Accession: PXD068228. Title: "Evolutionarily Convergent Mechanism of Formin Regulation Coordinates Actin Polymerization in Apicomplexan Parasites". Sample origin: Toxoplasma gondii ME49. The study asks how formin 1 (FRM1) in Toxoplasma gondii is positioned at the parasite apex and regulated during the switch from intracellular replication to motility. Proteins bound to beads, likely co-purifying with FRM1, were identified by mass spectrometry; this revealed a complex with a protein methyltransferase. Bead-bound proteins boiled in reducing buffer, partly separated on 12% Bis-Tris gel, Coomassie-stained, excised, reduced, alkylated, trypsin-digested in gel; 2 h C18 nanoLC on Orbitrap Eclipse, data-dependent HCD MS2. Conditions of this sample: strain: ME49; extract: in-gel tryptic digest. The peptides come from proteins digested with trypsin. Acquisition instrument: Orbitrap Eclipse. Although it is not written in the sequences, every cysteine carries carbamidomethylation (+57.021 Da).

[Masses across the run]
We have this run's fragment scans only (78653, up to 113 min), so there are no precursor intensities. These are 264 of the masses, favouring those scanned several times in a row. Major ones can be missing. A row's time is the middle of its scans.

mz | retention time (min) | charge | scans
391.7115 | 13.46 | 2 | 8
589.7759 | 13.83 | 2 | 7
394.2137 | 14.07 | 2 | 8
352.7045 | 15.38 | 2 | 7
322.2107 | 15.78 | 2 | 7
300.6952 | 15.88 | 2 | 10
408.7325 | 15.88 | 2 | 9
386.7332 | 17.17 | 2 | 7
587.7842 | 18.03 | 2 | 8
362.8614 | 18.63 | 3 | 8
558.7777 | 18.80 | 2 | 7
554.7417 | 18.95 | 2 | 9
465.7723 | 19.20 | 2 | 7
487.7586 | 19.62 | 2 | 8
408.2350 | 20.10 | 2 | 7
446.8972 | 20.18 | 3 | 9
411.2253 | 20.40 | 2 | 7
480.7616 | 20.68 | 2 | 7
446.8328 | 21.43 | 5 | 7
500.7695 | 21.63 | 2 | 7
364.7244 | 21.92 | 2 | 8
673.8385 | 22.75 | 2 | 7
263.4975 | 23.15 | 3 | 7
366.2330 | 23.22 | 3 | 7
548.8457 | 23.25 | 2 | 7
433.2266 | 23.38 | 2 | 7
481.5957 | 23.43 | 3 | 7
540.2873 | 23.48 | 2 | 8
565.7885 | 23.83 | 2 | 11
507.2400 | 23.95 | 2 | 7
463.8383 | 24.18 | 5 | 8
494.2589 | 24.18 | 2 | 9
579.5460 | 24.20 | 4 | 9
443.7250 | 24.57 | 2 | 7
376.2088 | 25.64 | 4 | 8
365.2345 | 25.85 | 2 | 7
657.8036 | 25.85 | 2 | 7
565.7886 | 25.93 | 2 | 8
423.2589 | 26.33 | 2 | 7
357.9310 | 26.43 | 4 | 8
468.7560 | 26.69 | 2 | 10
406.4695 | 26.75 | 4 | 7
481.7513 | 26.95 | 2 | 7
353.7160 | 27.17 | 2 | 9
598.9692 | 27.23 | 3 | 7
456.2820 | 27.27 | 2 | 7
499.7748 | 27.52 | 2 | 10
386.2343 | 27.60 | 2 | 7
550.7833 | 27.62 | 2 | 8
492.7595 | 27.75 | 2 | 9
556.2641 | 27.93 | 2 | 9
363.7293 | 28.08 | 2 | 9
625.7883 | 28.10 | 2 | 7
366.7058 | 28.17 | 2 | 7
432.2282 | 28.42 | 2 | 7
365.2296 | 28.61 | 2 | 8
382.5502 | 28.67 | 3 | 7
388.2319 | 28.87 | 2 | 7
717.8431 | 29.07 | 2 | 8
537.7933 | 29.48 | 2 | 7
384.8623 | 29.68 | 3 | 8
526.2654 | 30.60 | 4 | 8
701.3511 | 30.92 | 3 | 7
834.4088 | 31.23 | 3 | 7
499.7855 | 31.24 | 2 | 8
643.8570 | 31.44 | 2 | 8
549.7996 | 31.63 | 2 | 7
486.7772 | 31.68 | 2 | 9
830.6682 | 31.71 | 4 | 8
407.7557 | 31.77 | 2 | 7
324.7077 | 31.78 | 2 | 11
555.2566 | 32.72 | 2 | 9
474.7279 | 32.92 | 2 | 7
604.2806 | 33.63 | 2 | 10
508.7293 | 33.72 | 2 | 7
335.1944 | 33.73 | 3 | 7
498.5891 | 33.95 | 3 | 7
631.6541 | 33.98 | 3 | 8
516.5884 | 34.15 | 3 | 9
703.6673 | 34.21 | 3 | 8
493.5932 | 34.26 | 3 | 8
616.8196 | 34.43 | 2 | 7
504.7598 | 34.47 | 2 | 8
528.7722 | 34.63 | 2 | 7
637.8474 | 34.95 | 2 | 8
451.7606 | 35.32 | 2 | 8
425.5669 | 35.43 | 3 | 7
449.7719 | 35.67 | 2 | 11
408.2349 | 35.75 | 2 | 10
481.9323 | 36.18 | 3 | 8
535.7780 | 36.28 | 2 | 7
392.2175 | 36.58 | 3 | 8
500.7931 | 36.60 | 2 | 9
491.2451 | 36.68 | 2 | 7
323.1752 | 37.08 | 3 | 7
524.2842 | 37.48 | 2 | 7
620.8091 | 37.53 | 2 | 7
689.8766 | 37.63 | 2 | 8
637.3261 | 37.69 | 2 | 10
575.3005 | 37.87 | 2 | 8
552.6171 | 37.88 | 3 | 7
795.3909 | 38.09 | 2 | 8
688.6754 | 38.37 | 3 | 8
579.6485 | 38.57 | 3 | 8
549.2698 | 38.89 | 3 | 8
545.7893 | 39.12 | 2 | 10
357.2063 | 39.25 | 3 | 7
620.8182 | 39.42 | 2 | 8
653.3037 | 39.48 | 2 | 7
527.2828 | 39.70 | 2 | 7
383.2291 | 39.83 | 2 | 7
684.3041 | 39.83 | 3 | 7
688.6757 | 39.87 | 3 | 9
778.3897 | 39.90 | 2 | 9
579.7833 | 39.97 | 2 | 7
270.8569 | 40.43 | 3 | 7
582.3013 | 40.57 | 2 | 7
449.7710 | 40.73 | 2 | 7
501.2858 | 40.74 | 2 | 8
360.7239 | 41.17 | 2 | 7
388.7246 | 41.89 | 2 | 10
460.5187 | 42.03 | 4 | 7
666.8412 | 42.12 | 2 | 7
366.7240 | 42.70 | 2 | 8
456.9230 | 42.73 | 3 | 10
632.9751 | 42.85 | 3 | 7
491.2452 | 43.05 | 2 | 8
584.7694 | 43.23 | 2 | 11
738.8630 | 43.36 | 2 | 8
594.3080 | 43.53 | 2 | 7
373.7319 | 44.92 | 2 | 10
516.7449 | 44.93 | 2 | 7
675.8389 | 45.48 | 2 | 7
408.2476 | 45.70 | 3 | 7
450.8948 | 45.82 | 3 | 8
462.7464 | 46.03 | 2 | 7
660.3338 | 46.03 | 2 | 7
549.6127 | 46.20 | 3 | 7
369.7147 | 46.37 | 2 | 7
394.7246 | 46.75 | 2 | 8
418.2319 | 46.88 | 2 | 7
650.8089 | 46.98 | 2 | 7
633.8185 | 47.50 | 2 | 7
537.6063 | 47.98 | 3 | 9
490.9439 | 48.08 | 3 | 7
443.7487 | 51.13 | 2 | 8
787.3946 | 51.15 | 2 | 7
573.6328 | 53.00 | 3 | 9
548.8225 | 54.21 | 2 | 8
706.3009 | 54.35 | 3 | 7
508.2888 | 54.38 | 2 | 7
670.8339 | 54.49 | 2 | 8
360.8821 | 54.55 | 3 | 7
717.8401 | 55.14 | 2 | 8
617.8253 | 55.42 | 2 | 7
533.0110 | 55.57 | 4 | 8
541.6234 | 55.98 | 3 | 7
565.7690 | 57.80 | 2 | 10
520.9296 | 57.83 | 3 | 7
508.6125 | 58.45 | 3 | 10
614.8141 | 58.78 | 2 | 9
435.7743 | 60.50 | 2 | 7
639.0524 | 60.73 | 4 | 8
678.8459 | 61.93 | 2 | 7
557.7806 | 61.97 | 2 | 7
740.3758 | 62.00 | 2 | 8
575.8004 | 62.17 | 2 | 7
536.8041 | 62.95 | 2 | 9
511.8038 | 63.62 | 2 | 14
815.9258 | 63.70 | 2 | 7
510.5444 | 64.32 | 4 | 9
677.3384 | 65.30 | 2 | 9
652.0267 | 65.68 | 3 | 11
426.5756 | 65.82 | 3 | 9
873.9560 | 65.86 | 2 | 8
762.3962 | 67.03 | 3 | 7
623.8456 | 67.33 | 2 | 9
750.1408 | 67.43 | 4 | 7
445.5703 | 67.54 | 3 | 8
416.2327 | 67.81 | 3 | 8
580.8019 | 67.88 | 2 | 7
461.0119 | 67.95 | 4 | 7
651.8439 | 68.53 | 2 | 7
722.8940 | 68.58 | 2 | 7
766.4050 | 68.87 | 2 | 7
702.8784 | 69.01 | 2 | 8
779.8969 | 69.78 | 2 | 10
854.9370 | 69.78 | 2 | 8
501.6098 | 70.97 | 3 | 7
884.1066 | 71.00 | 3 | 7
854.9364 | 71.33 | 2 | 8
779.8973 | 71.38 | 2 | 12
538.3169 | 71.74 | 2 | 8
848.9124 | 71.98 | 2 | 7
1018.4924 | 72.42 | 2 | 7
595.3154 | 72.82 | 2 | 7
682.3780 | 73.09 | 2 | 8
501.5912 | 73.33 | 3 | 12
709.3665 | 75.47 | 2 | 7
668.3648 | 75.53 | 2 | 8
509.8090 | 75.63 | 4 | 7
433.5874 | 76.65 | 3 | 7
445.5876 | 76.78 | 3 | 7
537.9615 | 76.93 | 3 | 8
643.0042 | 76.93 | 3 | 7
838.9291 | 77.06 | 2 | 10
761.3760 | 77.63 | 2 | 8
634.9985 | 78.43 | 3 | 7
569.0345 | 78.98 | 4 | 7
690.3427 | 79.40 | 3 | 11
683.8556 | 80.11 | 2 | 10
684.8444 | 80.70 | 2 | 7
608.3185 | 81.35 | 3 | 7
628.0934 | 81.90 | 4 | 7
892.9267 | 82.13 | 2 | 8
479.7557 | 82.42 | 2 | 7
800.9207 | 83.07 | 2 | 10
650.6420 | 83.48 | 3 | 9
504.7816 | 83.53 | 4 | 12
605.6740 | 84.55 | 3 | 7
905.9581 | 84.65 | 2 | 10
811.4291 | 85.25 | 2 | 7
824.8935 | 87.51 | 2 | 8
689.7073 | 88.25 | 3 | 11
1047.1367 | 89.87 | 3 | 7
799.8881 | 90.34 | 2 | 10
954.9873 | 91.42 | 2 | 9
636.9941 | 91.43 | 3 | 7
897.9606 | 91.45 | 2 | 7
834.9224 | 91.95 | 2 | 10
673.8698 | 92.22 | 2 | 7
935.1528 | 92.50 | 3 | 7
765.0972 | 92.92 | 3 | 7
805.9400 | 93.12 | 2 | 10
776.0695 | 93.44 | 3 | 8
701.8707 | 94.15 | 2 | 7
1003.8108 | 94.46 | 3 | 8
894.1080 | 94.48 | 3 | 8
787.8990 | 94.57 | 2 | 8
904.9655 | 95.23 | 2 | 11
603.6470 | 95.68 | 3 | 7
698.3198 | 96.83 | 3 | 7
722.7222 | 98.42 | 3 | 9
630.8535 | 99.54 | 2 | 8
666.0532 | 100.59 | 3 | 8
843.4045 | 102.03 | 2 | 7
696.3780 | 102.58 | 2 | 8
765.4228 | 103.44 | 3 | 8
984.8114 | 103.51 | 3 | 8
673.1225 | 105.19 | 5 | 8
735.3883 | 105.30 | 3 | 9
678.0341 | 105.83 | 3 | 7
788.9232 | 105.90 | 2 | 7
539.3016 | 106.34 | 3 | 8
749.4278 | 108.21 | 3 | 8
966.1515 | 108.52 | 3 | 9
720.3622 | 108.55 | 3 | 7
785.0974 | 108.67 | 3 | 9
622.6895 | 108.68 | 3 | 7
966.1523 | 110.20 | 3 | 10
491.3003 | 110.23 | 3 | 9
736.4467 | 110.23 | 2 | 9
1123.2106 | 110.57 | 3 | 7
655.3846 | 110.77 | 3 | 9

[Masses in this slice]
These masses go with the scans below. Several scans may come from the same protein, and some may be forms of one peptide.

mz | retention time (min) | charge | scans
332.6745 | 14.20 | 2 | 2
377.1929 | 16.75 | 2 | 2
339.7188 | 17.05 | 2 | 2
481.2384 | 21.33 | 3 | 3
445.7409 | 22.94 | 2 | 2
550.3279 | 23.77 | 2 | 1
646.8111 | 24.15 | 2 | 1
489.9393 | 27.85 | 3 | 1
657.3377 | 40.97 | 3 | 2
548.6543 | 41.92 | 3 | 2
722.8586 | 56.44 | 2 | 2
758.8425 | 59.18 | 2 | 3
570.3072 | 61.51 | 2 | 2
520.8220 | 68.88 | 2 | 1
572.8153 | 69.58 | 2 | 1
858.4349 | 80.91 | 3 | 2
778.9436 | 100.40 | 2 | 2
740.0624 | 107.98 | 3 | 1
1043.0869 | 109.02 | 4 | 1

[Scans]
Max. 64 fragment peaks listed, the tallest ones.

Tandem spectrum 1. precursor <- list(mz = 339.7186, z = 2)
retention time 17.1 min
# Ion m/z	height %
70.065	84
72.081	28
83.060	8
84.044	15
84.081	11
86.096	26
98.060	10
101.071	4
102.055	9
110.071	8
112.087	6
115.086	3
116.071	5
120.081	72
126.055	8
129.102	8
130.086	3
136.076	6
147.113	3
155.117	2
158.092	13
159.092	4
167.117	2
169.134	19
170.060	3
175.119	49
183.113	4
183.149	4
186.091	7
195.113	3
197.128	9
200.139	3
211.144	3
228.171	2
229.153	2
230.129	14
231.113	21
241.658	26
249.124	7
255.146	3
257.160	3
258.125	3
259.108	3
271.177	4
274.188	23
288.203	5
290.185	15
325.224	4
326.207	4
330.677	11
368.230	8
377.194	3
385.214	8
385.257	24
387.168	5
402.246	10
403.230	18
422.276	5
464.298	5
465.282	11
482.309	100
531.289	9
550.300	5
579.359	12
Call: not identified

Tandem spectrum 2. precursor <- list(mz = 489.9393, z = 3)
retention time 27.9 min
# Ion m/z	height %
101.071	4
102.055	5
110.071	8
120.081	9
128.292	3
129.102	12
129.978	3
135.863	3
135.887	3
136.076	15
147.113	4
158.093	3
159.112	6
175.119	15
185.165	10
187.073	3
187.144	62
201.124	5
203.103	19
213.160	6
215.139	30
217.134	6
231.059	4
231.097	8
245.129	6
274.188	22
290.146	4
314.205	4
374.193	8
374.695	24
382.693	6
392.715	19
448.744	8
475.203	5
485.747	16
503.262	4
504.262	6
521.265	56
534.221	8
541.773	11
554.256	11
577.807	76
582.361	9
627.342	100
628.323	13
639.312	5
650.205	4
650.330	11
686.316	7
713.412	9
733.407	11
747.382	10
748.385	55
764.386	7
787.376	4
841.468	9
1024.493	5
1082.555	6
Call: TLVLAADRPGNQGR [99%]
From: AP complex subunit beta (TGME49_240870, S8GQ34)
Annotated peaks: Q immonium at 101.07, y1-NH3 at 158.09, y1 at 175.12, internal-LV-CO at 185.17, internal-AD at 187.07, a2 at 187.14, internal-LV at 213.16, b2 at 215.14, b3 at 314.21, y7(2+) at 392.72, y9(2+) at 485.75, y10(2+) at 521.27, y11(2+) at 577.81, y12(2+) at 627.34, y6 at 628.32, y10-NH3 at 1024.49

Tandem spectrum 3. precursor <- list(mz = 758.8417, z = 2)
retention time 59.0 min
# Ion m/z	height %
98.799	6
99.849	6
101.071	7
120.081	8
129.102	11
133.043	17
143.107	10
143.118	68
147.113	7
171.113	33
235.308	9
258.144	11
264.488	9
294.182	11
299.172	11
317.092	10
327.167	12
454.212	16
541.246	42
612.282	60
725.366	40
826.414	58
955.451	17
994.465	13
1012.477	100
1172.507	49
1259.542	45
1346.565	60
Call: GISSCGETLASCFK [99%]
From: Signal peptidase complex subunit 1 (TGME49_321400, S8FBK0)
Annotated peaks: F immonium at 120.08, y1-H2O at 129.10, C(cam) immonium at 133.04, a2 at 143.12, y1 at 147.11, b2 at 171.11, b3 at 258.14, y2 at 294.18, b4-H2O at 327.17, y3 at 454.21, y4 at 541.25, y5 at 612.28, y6 at 725.37, y7 at 826.41, y8 at 955.45, y9-H2O at 994.47, y9 at 1012.48, y10 at 1172.51, y11 at 1259.54, y12 at 1346.57

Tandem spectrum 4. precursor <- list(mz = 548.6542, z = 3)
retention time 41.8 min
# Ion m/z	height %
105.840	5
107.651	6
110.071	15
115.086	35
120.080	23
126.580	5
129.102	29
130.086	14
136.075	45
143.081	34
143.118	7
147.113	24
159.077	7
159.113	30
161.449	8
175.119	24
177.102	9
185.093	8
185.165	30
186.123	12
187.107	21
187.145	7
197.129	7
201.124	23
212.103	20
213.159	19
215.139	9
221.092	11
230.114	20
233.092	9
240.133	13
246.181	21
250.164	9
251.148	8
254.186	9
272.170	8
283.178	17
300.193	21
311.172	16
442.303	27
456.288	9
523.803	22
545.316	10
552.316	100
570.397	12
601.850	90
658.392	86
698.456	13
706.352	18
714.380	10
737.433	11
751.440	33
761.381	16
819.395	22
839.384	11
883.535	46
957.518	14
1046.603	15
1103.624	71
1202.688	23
Call: AASVLVGYGQQKPVVK [99%]
From: Uncharacterized protein (TGME49_299250, A0A125YUL4)
Annotated peaks: a2 at 115.09, y1-H2O at 129.10, y1-NH3 at 130.09, Y immonium at 136.08, b2 at 143.08, y1 at 147.11, internal-AS at 159.08, internal-SV-CO at 159.11, internal-VL-CO at 185.17, internal-SV at 187.11, internal-PV at 197.13, b3-H2O at 212.10, internal-VL at 213.16, internal-GY at 221.09, b3 at 230.11, y2 at 246.18, internal-SVL at 300.19, b4-H2O at 311.17, y4 at 442.30, y9(2+) at 523.80, y10(2+) at 552.32, y5 at 570.40, y11(2+) at 601.85, y12(2+) at 658.39, y6 at 698.46, y14(2+) at 751.44, y8 at 883.54, y9 at 1046.60, y10 at 1103.62, y11 at 1202.69

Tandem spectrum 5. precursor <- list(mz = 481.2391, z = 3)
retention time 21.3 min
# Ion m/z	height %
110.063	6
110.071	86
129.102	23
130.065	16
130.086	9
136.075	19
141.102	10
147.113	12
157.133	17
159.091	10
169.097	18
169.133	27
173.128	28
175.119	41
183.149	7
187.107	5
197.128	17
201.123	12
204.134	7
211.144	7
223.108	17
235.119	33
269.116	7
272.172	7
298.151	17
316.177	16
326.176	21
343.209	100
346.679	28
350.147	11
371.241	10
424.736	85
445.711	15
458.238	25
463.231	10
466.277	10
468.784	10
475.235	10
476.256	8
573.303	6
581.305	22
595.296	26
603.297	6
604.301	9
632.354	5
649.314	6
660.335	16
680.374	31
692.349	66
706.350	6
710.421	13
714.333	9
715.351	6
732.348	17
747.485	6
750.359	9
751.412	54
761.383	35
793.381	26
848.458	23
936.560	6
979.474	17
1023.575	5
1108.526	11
Call: HPVEWTPHDPAR [99%]
From: Signal peptidase complex subunit 1 (TGME49_321400, S8FBK0)
Annotated peaks: H immonium at 110.07, internal-PA-CO at 141.10, W immonium at 159.09, internal-PA at 169.10, internal-PV-CO at 169.13, y1 at 175.12, internal-PV at 197.13, b2 at 235.12, y5(2+) at 298.15, b3-H2O at 316.18, y3 at 343.21, y6(2+) at 346.68, internal-PHD at 350.15, y4 at 458.24, b4 at 463.23, precursor-H2O(3+) at 475.24, y5 at 595.30, y10(2+) at 604.30, b5 at 649.31, y6 at 692.35, b6-H2O at 732.35, b6 at 750.36, y8 at 979.47, y9 at 1108.53
Likely interfering peptide: LPAVDYKR, 2+, precursor 481.28. Ions: b2 at 211.14, y3 at 466.28, y4 at 581.31, y5 at 680.37, y6 at 751.41

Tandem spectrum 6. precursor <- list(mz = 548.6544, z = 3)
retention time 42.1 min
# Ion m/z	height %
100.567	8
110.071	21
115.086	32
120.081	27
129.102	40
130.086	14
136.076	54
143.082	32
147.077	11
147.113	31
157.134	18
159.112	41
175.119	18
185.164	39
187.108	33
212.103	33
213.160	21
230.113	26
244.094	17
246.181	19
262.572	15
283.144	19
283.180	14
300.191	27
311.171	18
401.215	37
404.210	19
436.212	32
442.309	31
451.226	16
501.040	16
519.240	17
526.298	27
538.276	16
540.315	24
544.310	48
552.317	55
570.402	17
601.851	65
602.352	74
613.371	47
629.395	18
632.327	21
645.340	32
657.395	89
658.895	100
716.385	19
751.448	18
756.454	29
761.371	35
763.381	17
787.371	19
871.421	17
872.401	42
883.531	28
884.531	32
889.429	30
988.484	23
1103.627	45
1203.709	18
The same precursor as scan 4 and at about the same time. Shared peaks include that scan's y2, y4, y5, y8, y10, y10(2+), y11(2+) and y14(2+).
Call: AASVLVGYGQQKPVVK [99%]
From: Uncharacterized protein (TGME49_299250, A0A125YUL4)
Annotated peaks: a2 at 115.09, y1-H2O at 129.10, y1-NH3 at 130.09, Y immonium at 136.08, b2 at 143.08, y1 at 147.11, b3-H2O at 212.10, b3 at 230.11, y2 at 246.18, internal-SVL at 300.19, b4-H2O at 311.17, y4 at 442.31, y10(2+) at 552.32, y5 at 570.40, y11(2+) at 601.85, y11(2+)+i at 602.35, y14(2+) at 751.45, y8 at 883.53, y8+i at 884.53, y10 at 1103.63

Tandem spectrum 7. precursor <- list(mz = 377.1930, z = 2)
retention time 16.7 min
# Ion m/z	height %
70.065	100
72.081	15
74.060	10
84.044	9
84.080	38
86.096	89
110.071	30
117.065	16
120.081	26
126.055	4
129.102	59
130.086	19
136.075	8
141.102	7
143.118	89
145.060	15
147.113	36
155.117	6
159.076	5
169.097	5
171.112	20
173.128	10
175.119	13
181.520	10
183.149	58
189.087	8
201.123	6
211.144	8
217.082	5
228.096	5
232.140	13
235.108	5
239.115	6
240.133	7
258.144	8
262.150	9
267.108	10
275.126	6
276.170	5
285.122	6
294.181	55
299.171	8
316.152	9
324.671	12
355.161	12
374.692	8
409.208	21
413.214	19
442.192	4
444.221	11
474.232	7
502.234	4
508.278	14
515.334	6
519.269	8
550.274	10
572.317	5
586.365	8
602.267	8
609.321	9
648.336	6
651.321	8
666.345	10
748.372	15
Call: SGTVDFK [99%]
From: Signal peptidase complex subunit 1 (TGME49_321400, S8FBK0)
Annotated peaks: V immonium at 72.08, T immonium at 74.06, K-NH3 immonium at 84.08, a2 at 117.07, F immonium at 120.08, y1-H2O at 129.10, y1-NH3 at 130.09, b2 at 145.06, y1 at 147.11, b3-H2O at 228.10, internal-GTV-H2O at 240.13, internal-GTV at 258.14, y2-H2O at 276.17, y2 at 294.18, internal-TVD at 316.15, y6-H2O(2+) at 324.67, y3 at 409.21, b5-H2O at 442.19, y4 at 508.28, y5 at 609.32, y6-H2O at 648.34, y6 at 666.35
Likely interfering peptide: GLPLPTHHEK, 3+, precursor 376.88. Ions: b2 at 171.11, y3 at 413.21, y4 at 550.27, y5 at 651.32, y6 at 748.37

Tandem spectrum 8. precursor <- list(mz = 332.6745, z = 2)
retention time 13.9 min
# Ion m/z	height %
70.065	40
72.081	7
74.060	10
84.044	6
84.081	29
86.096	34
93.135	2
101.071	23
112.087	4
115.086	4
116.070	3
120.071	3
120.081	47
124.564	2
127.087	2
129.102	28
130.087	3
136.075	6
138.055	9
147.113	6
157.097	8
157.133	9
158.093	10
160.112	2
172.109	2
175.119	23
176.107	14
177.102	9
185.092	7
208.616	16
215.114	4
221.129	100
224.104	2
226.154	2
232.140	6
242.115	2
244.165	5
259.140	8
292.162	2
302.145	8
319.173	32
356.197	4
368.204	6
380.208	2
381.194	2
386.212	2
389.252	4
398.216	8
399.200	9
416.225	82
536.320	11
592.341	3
Call: no peptide assigned

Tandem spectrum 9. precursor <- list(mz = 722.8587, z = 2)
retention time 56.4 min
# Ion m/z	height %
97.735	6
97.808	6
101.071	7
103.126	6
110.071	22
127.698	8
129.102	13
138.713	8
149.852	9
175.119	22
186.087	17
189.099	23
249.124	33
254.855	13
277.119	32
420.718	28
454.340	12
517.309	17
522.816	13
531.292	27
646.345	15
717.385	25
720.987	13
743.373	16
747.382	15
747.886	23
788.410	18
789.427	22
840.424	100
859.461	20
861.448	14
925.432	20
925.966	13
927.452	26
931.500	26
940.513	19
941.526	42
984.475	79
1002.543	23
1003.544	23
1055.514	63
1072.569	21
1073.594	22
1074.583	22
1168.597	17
Call: EFLAGSPPDAVGER [99%]
From: Uncharacterized protein (TGME49_299250, A0A125YUL4)
Annotated peaks: y1 at 175.12, a2 at 249.12, b2 at 277.12, y8(2+) at 420.72, y5 at 531.29, y7 at 743.37, y8 at 840.42, y9 at 927.45, y10 at 984.48, y11 at 1055.51, y12 at 1168.60

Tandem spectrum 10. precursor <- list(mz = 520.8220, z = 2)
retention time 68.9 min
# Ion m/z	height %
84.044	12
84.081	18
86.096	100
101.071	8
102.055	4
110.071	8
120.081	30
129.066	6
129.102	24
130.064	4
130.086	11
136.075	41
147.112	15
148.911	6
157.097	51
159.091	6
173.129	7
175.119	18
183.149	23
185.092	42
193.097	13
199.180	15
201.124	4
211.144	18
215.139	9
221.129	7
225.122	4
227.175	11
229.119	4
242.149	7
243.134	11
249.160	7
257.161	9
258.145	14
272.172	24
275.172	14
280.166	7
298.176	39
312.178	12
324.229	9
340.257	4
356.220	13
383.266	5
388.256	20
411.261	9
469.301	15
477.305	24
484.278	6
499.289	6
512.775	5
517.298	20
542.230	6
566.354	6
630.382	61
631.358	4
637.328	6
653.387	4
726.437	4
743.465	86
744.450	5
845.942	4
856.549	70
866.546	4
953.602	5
Call: SPLLLELQK [99%]
From: Uncharacterized protein (TGME49_299250, A0A125YUL4)
Annotated peaks: E-H2O immonium at 84.04, K-NH3 immonium at 84.08, L/I immonium at 86.10, Q immonium at 101.07, E immonium at 102.06, y1-H2O at 129.10, y1-NH3 at 130.09, y1 at 147.11, a2 at 157.10, internal-PL-CO at 183.15, b2 at 185.09, internal-LL-CO at 199.18, internal-PL at 211.14, internal-LE-CO at 215.14, internal-LE-H2O at 225.12, internal-LL at 227.18, internal-LQ at 242.15, internal-LE at 243.13, y2-H2O at 257.16, y2-NH3 at 258.15, y2 at 275.17, b3-H2O at 280.17, b3 at 298.18, internal-PLL at 324.23, internal-LLL at 340.26, internal-LLE at 356.22, a4 at 383.27, y3 at 388.26, b4 at 411.26, internal-LLLE at 469.30, y8(2+) at 477.31, internal-LELQ at 484.28, y4-H2O at 499.29, y4 at 517.30, internal-PLLLE at 566.35, y5 at 630.38, b6 at 653.39, y6-NH3 at 726.44, y6 at 743.47, y7 at 856.55, y8 at 953.60

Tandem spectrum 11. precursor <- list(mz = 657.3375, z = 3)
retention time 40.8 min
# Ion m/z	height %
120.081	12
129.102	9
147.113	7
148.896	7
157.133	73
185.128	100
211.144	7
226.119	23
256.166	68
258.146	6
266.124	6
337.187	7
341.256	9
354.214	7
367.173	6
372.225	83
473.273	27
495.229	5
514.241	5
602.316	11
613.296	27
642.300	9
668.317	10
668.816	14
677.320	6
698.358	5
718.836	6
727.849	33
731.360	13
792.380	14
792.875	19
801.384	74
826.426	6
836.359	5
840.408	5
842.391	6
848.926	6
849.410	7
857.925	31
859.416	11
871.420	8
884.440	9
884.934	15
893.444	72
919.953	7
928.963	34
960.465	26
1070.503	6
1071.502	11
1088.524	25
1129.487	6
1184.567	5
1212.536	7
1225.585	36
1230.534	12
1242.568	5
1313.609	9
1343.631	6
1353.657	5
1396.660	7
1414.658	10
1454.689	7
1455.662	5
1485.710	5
Call: LAALFTQHQTQEETPQK [99%]
From: Signal peptidase complex subunit 1 (TGME49_321400, S8FBK0)
Annotated peaks: F immonium at 120.08, y1-H2O at 129.10, y1 at 147.11, a2 at 157.13, b2 at 185.13, internal-PQ at 226.12, b3 at 256.17, y2-NH3 at 258.15, internal-QH at 266.12, y3-H2O at 354.21, internal-TQH at 367.17, y3 at 372.23, y4 at 473.27, internal-TQHQ at 495.23, internal-FTQH at 514.24, y5 at 602.32, y10(2+) at 613.30, y11-H2O(2+) at 668.32, y11-NH3(2+) at 668.82, y11(2+) at 677.32, y12(2+) at 727.85, y6 at 731.36, y13-H2O(2+) at 792.38, y13-NH3(2+) at 792.88, y13(2+) at 801.38, y7-NH3 at 842.39, y14-H2O(2+) at 848.93, y14-NH3(2+) at 849.41, y14(2+) at 857.93, y7 at 859.42, y15-H2O(2+) at 884.44, y15-NH3(2+) at 884.93, y15(2+) at 893.44, y16-H2O(2+) at 919.95, y16(2+) at 928.96, y8 at 960.47, y9-NH3 at 1071.50, y9 at 1088.52, y10 at 1225.59, y12 at 1454.69

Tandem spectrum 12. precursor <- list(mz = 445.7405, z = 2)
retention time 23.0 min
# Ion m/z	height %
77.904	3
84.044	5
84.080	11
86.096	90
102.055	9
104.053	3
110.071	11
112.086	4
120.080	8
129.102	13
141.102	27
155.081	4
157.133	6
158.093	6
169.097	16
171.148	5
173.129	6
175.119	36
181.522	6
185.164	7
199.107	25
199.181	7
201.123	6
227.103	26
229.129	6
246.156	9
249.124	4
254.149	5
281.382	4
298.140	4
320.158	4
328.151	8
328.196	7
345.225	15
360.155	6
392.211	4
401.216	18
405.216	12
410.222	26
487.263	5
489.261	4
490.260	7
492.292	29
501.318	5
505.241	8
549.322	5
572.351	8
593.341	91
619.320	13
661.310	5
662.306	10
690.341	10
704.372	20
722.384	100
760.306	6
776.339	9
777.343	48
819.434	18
Call: APETFVAR [99%]
From: AP complex subunit beta (TGME49_240870, S8GQ34)
Annotated peaks: E-H2O immonium at 84.04, E immonium at 102.06, R-NH3 immonium at 112.09, F immonium at 120.08, a2 at 141.10, y1-NH3 at 158.09, b2 at 169.10, y1 at 175.12, internal-PE-CO at 199.11, internal-PE at 227.10, y2-NH3 at 229.13, y2 at 246.16, internal-TF at 249.12, b3 at 298.14, internal-PET at 328.15, y3-NH3 at 328.20, y3 at 345.23, y7-H2O(2+) at 401.22, y7(2+) at 410.22, y4 at 492.29, y5 at 593.34, y6-H2O at 704.37, y6 at 722.38, y7 at 819.43

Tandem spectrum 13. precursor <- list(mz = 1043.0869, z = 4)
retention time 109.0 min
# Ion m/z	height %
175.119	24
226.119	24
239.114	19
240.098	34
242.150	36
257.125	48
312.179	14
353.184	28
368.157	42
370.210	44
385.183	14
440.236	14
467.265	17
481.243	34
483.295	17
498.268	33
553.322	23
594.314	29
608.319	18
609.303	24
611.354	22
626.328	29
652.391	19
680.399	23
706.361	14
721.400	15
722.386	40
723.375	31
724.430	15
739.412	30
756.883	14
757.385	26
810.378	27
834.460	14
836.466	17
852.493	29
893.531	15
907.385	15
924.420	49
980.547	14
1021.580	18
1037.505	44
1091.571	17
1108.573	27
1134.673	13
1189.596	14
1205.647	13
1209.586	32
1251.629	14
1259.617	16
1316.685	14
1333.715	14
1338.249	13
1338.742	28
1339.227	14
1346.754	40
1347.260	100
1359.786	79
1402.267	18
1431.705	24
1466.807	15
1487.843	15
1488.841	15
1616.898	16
Call: QQQLQLLQQLQQPQLQQQLLQQQPQLQQLVLQHR [99%]
From: Uncharacterized protein (TGME49_299250, A0A125YUL4)
Annotated peaks: y1 at 175.12, internal-QP at 226.12, b2-H2O at 239.11, b2-NH3 at 240.10, internal-QL at 242.15, b2 at 257.13, y2 at 312.18, b3-NH3 at 368.16, internal-QQL at 370.21, b3 at 385.18, y3 at 440.24, internal-LQQP at 467.27, b4-NH3 at 481.24, internal-QLQL at 483.30, b4 at 498.27, y4 at 553.32, b5-H2O at 608.32, b5-NH3 at 609.30, b5 at 626.33, y5 at 652.39, y11(2+) at 680.40, b6-H2O at 721.40, b6-NH3 at 722.39, internal-PQLQQQ at 723.38, b6 at 739.41, b7 at 852.49, y7 at 893.53, b8 at 980.55, y8 at 1021.58, y9 at 1134.67, y22-NH3(2+) at 1338.25, y22-NH3(2+)+i at 1338.74, y22(2+) at 1346.75, y22(2+)+i at 1347.26, y11 at 1359.79, y23-NH3(2+) at 1402.27, y12 at 1487.84, y12+i at 1488.84

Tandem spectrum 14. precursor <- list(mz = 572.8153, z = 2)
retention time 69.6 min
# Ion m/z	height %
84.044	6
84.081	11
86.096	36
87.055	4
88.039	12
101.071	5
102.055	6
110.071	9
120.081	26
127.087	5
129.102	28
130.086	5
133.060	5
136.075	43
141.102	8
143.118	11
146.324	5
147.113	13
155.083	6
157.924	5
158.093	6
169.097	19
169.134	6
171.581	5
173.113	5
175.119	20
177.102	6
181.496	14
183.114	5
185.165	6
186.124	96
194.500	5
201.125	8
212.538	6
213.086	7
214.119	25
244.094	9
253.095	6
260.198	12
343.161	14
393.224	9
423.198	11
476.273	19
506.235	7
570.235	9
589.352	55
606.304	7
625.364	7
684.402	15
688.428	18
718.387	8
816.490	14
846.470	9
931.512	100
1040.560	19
Call: NVDQVLSELK [99%]
From: AP complex subunit beta (TGME49_240870, S8GQ34)
Annotated peaks: E-H2O immonium at 84.04, K-NH3 immonium at 84.08, L/I immonium at 86.10, a1 at 87.06, D immonium at 88.04, Q immonium at 101.07, E immonium at 102.06, y1-H2O at 129.10, y1-NH3 at 130.09, y1 at 147.11, internal-LS-H2O at 183.11, a2 at 186.12, internal-LS at 201.13, b2 at 214.12, internal-DQ at 244.09, y2 at 260.20, internal-VDQ at 343.16, y4 at 476.27, y5 at 589.35, y6 at 688.43, y7 at 816.49, y8 at 931.51
Likely interfering peptide: DHGLM[Oxidation]YDDLYSDKEPVFAR, 4+, precursor 572.51. Ions: y1 at 175.12, b2 at 253.10, y3 at 393.22, b4 at 423.20, b5 at 570.24, y6 at 718.39

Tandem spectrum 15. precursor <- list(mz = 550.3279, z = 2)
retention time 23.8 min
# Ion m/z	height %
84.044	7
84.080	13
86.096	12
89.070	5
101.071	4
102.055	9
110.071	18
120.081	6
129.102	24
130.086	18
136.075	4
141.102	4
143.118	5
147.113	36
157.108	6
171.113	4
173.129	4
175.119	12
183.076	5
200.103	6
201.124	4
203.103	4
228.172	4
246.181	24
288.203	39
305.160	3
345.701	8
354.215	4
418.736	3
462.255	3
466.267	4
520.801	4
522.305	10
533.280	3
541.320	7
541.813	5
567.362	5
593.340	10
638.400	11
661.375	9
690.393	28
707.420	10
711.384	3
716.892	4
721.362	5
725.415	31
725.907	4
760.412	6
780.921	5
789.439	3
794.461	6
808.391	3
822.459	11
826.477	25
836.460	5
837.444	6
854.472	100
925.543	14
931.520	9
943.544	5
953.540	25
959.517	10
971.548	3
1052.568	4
Call: RPSILASEVK [99%]
From: AP complex subunit beta (TGME49_240870, S8GQ34)
Annotated peaks: E-H2O immonium at 84.04, K-NH3 immonium at 84.08, L/I immonium at 86.10, E immonium at 102.06, y1-H2O at 129.10, y1-NH3 at 130.09, y1 at 147.11, internal-SI-CO at 173.13, internal-SI at 201.12, y2-H2O at 228.17, y2 at 246.18, b7-H2O(2+) at 354.22, b8-H2O(2+) at 418.74, y4 at 462.26, precursor-H2O(2+) at 541.32, precursor-NH3(2+) at 541.81, b5 at 567.36, b6 at 638.40, b7-H2O at 707.42, a8 at 826.48, b8-H2O at 836.46, b8-NH3 at 837.44, b8 at 854.47, a9 at 925.54, y9 at 943.54, b9 at 953.54

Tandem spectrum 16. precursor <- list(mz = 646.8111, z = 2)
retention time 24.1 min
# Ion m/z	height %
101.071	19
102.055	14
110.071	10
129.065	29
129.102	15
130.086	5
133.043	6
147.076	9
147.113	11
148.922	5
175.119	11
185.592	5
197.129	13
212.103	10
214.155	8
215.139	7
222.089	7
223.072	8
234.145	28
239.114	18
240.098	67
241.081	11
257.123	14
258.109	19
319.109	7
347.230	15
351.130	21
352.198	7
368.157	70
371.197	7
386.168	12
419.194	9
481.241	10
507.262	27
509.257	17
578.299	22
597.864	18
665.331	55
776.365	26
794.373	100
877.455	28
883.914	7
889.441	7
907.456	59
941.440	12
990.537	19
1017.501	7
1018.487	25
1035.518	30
Call: EQQIESACLSK [99%]
From: Uncharacterized protein (TGME49_299250, A0A125YUL4)
Annotated peaks: Q immonium at 101.07, a1 at 102.06, y1-H2O at 129.10, y1-NH3 at 130.09, C(cam) immonium at 133.04, y1 at 147.11, y2 at 234.15, b2-H2O at 240.10, b2-NH3 at 241.08, internal-QQ at 257.12, b2 at 258.11, internal-SAC at 319.11, y3 at 347.23, b3-H2O at 368.16, internal-QIE at 371.20, b3 at 386.17, b4-H2O at 481.24, y4 at 507.26, y9-H2O(2+) at 509.26, y5 at 578.30, y6 at 665.33, y7-H2O at 776.37, y7 at 794.37, y8-H2O at 889.44, y8 at 907.46, y9-H2O at 1017.50, y9-NH3 at 1018.49, y9 at 1035.52

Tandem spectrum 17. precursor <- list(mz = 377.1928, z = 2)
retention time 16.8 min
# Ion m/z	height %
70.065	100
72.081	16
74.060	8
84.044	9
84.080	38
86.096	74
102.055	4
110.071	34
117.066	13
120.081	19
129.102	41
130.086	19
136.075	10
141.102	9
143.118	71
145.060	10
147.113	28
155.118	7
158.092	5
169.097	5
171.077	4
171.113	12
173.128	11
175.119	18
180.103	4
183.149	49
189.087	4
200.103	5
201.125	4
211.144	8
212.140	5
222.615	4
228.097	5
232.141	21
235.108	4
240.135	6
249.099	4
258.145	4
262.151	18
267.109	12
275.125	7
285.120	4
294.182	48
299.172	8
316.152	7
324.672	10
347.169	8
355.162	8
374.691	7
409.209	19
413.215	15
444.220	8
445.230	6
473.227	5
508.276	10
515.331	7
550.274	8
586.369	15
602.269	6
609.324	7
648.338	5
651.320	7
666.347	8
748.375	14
The same precursor as scan 7 and at about the same time. Shared peaks include scan 7's b2, y1, y2, y3, y4, y5 and y6.
Call: SGTVDFK [99%]
From: Signal peptidase complex subunit 1 (TGME49_321400, S8FBK0)
Annotated peaks: V immonium at 72.08, T immonium at 74.06, K-NH3 immonium at 84.08, a2 at 117.07, F immonium at 120.08, y1-H2O at 129.10, y1-NH3 at 130.09, b2 at 145.06, y1 at 147.11, b3-H2O at 228.10, internal-GTV-H2O at 240.14, internal-GTV at 258.15, y2 at 294.18, internal-TVD at 316.15, y6-H2O(2+) at 324.67, y3 at 409.21, y4 at 508.28, y5 at 609.32, y6-H2O at 648.34, y6 at 666.35
Likely interfering peptide: GLPLPTHHEK, 3+, precursor 376.88. Ions: b2 at 171.11, y3 at 413.22, y4 at 550.27, y5 at 651.32, y6 at 748.38

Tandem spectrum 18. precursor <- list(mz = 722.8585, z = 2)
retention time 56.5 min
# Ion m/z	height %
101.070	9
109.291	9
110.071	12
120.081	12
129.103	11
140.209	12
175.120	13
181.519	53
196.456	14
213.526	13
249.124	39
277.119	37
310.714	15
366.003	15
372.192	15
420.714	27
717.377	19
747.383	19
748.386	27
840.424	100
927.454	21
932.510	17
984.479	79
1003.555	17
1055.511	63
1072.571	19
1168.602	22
Same precursor as scan 9 and at about the same time. The peaks in common include scan 9's b2, y1, y8, y8(2+), y9, y10, y11 and y12.
Call: EFLAGSPPDAVGER [99%]
From: Uncharacterized protein (TGME49_299250, A0A125YUL4)
Annotated peaks: F immonium at 120.08, y1 at 175.12, a2 at 249.12, b2 at 277.12, y7(2+) at 372.19, y8(2+) at 420.71, y8 at 840.42, y9 at 927.45, y10 at 984.48, y11 at 1055.51, y12 at 1168.60

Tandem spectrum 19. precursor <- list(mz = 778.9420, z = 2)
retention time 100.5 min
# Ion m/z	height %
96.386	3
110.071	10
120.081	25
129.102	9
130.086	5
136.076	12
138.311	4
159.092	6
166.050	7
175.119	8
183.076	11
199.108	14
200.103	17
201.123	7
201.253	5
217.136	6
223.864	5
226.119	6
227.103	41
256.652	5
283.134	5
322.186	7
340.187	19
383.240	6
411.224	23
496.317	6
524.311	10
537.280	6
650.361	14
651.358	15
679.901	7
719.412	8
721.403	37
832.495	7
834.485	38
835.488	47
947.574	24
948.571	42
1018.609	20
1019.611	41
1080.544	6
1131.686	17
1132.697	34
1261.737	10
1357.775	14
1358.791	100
Call: AQPELAILAINTFR [99%]
From: AP complex subunit beta (TGME49_240870, S8GQ34)
Annotated peaks: F immonium at 120.08, y1 at 175.12, b2-NH3 at 183.08, b2 at 200.10, y2 at 322.19, internal-PEL at 340.19, internal-PELA at 411.22, internal-PELAI at 524.31, y4 at 537.28, y5 at 650.36, y6 at 721.40, y7 at 834.49, y8 at 947.57, y9 at 1018.61, y10 at 1131.69, y12 at 1357.78

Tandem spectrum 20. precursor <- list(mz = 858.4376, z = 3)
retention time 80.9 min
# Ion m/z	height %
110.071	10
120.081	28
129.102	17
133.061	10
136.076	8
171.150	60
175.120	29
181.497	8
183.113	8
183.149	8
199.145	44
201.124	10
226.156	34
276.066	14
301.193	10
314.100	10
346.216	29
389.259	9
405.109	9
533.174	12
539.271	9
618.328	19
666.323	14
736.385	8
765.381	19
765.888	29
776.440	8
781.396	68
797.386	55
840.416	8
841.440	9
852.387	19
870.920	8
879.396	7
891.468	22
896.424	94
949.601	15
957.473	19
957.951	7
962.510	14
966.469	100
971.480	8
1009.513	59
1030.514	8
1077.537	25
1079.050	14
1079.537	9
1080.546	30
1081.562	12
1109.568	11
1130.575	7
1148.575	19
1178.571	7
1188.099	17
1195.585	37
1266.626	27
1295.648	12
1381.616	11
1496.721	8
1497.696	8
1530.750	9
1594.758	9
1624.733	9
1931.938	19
Call: VVFAPKPPINEDADALDYNTLDR [99%]
From: AP complex subunit beta (TGME49_240870, S8GQ34)
Annotated peaks: F immonium at 120.08, Y immonium at 136.08, a2 at 171.15, y1 at 175.12, b2 at 199.15, internal-PK at 226.16, b3 at 346.22, y5 at 618.33, internal-PPINED at 666.32, y6 at 781.40, y7-NH3 at 879.40, y7 at 896.42, b9 at 949.60, y17-H2O(2+) at 957.47, y17-NH3(2+) at 957.95, y17(2+) at 966.47, y8 at 1009.51, y18(2+) at 1030.51, b20-NH3(2+) at 1077.54, y19(2+) at 1079.05, y9 at 1080.55, y21(2+) at 1188.10, y10 at 1195.59, y11 at 1266.63, y14 at 1624.73, y17 at 1931.94

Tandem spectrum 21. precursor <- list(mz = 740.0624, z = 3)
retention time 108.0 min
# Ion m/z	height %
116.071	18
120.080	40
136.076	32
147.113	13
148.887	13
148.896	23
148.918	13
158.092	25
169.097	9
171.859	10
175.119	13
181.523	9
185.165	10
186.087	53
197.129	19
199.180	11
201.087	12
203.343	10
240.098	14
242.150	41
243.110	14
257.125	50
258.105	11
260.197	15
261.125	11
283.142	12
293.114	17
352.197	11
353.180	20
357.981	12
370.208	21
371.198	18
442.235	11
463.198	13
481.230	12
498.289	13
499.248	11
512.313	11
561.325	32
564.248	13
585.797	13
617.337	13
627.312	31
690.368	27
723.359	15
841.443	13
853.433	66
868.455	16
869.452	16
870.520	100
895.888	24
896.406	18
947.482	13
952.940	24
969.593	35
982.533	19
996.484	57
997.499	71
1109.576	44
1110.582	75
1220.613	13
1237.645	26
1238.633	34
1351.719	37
Call: GEPAARAASFRTAPLSFELAR [15%]; QQQLQLLQQLQQPQLQQQ [15%]; anything else [70%]
The fragments do not clearly separate these candidates.
Annotated peaks for the first candidate: F immonium at 120.08, y1-NH3 at 158.09, y1 at 175.12, b6-NH3(2+) at 283.14, y6-NH3(2+) at 353.18, y5-H2O at 617.34

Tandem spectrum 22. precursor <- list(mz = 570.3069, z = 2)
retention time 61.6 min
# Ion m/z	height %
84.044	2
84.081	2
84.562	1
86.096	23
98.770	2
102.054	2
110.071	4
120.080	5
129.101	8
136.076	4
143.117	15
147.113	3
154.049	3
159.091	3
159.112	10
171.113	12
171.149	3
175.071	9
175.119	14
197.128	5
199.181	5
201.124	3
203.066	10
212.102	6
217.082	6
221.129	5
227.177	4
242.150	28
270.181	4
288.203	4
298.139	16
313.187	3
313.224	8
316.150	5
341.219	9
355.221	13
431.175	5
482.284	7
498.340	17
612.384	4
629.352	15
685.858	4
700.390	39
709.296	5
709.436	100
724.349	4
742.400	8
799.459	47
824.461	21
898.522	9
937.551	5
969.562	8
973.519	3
Call: DSLDPNPLIR [99%]
From: AP complex subunit beta (TGME49_240870, S8GQ34)
Annotated peaks: L/I immonium at 86.10, a2 at 175.07, y1 at 175.12, internal-LI-CO at 199.18, internal-SL at 201.12, b2 at 203.07, internal-PN at 212.10, internal-LI at 227.18, y2 at 288.20, b3-H2O at 298.14, b3 at 316.15, y6(2+) at 355.22, b4 at 431.18, y4 at 498.34, y5 at 612.38, y6 at 709.44, y7 at 824.46, y8 at 937.55
Likely interfering peptide: GLAVVAFAVHR, 2+, precursor 570.34. Ions: b2 at 171.11, b3 at 242.15, b4 at 341.22, y4 at 482.28, y5 at 629.35, y6 at 700.39, y7 at 799.46, y8 at 898.52, y9 at 969.56

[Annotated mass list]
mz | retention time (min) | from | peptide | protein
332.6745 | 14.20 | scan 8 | no label | -
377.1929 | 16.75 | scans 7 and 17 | SGTVDFK | Signal peptidase complex subunit 1 (S8FBK0)
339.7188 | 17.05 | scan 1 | no label | -
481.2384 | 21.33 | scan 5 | HPVEWTPHDPAR | Signal peptidase complex subunit 1 (S8FBK0)
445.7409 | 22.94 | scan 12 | APETFVAR | AP complex subunit beta (S8GQ34)
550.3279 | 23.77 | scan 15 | RPSILASEVK | AP complex subunit beta (S8GQ34)
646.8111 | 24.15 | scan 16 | EQQIESACLSK | Uncharacterized protein (A0A125YUL4)
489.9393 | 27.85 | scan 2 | TLVLAADRPGNQGR | AP complex subunit beta (S8GQ34)
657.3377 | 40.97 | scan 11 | LAALFTQHQTQEETPQK | Signal peptidase complex subunit 1 (S8FBK0)
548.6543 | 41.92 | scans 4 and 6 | AASVLVGYGQQKPVVK | Uncharacterized protein (A0A125YUL4)
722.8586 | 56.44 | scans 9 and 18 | EFLAGSPPDAVGER | Uncharacterized protein (A0A125YUL4)
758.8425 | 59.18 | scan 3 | GISSCGETLASCFK | Signal peptidase complex subunit 1 (S8FBK0)
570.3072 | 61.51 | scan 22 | DSLDPNPLIR | AP complex subunit beta (S8GQ34)
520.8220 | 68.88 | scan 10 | SPLLLELQK | Uncharacterized protein (A0A125YUL4)
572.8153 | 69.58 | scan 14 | NVDQVLSELK | AP complex subunit beta (S8GQ34)
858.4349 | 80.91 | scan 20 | VVFAPKPPINEDADALDYNTLDR | AP complex subunit beta (S8GQ34)
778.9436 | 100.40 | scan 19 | AQPELAILAINTFR | AP complex subunit beta (S8GQ34)
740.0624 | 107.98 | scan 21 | GEPAARAASFRTAPLSFELAR (only a guess) | -
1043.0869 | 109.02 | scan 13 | QQQLQLLQQLQQPQLQQQLLQQQPQLQQLVLQHR | Uncharacterized protein (A0A125YUL4)

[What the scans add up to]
- Scans 2, 12, 14, 15, 19, 20 and 22: 7 peptides of AP complex subunit beta (TGME49_240870, S8GQ34). These scans cover residues 79-92, 94-103, 315-324, 352-361, 542-564, 579-586 and 688-701 of its 924 residues.
- Scans 3, 5, 7, 11 and 17: 4 peptides of Signal peptidase complex subunit 1 (TGME49_321400, S8FBK0). These scans cover residues 2-15, 19-25 and 83-111 of its 128 residues.
- Scans 4, 6, 9, 10, 13, 16 and 18: 5 peptides of Uncharacterized protein (TGME49_299250, A0A125YUL4). These scans cover residues 50-60, 390-403, 552-567, 825-833 and 968-1001 of its 1208 residues.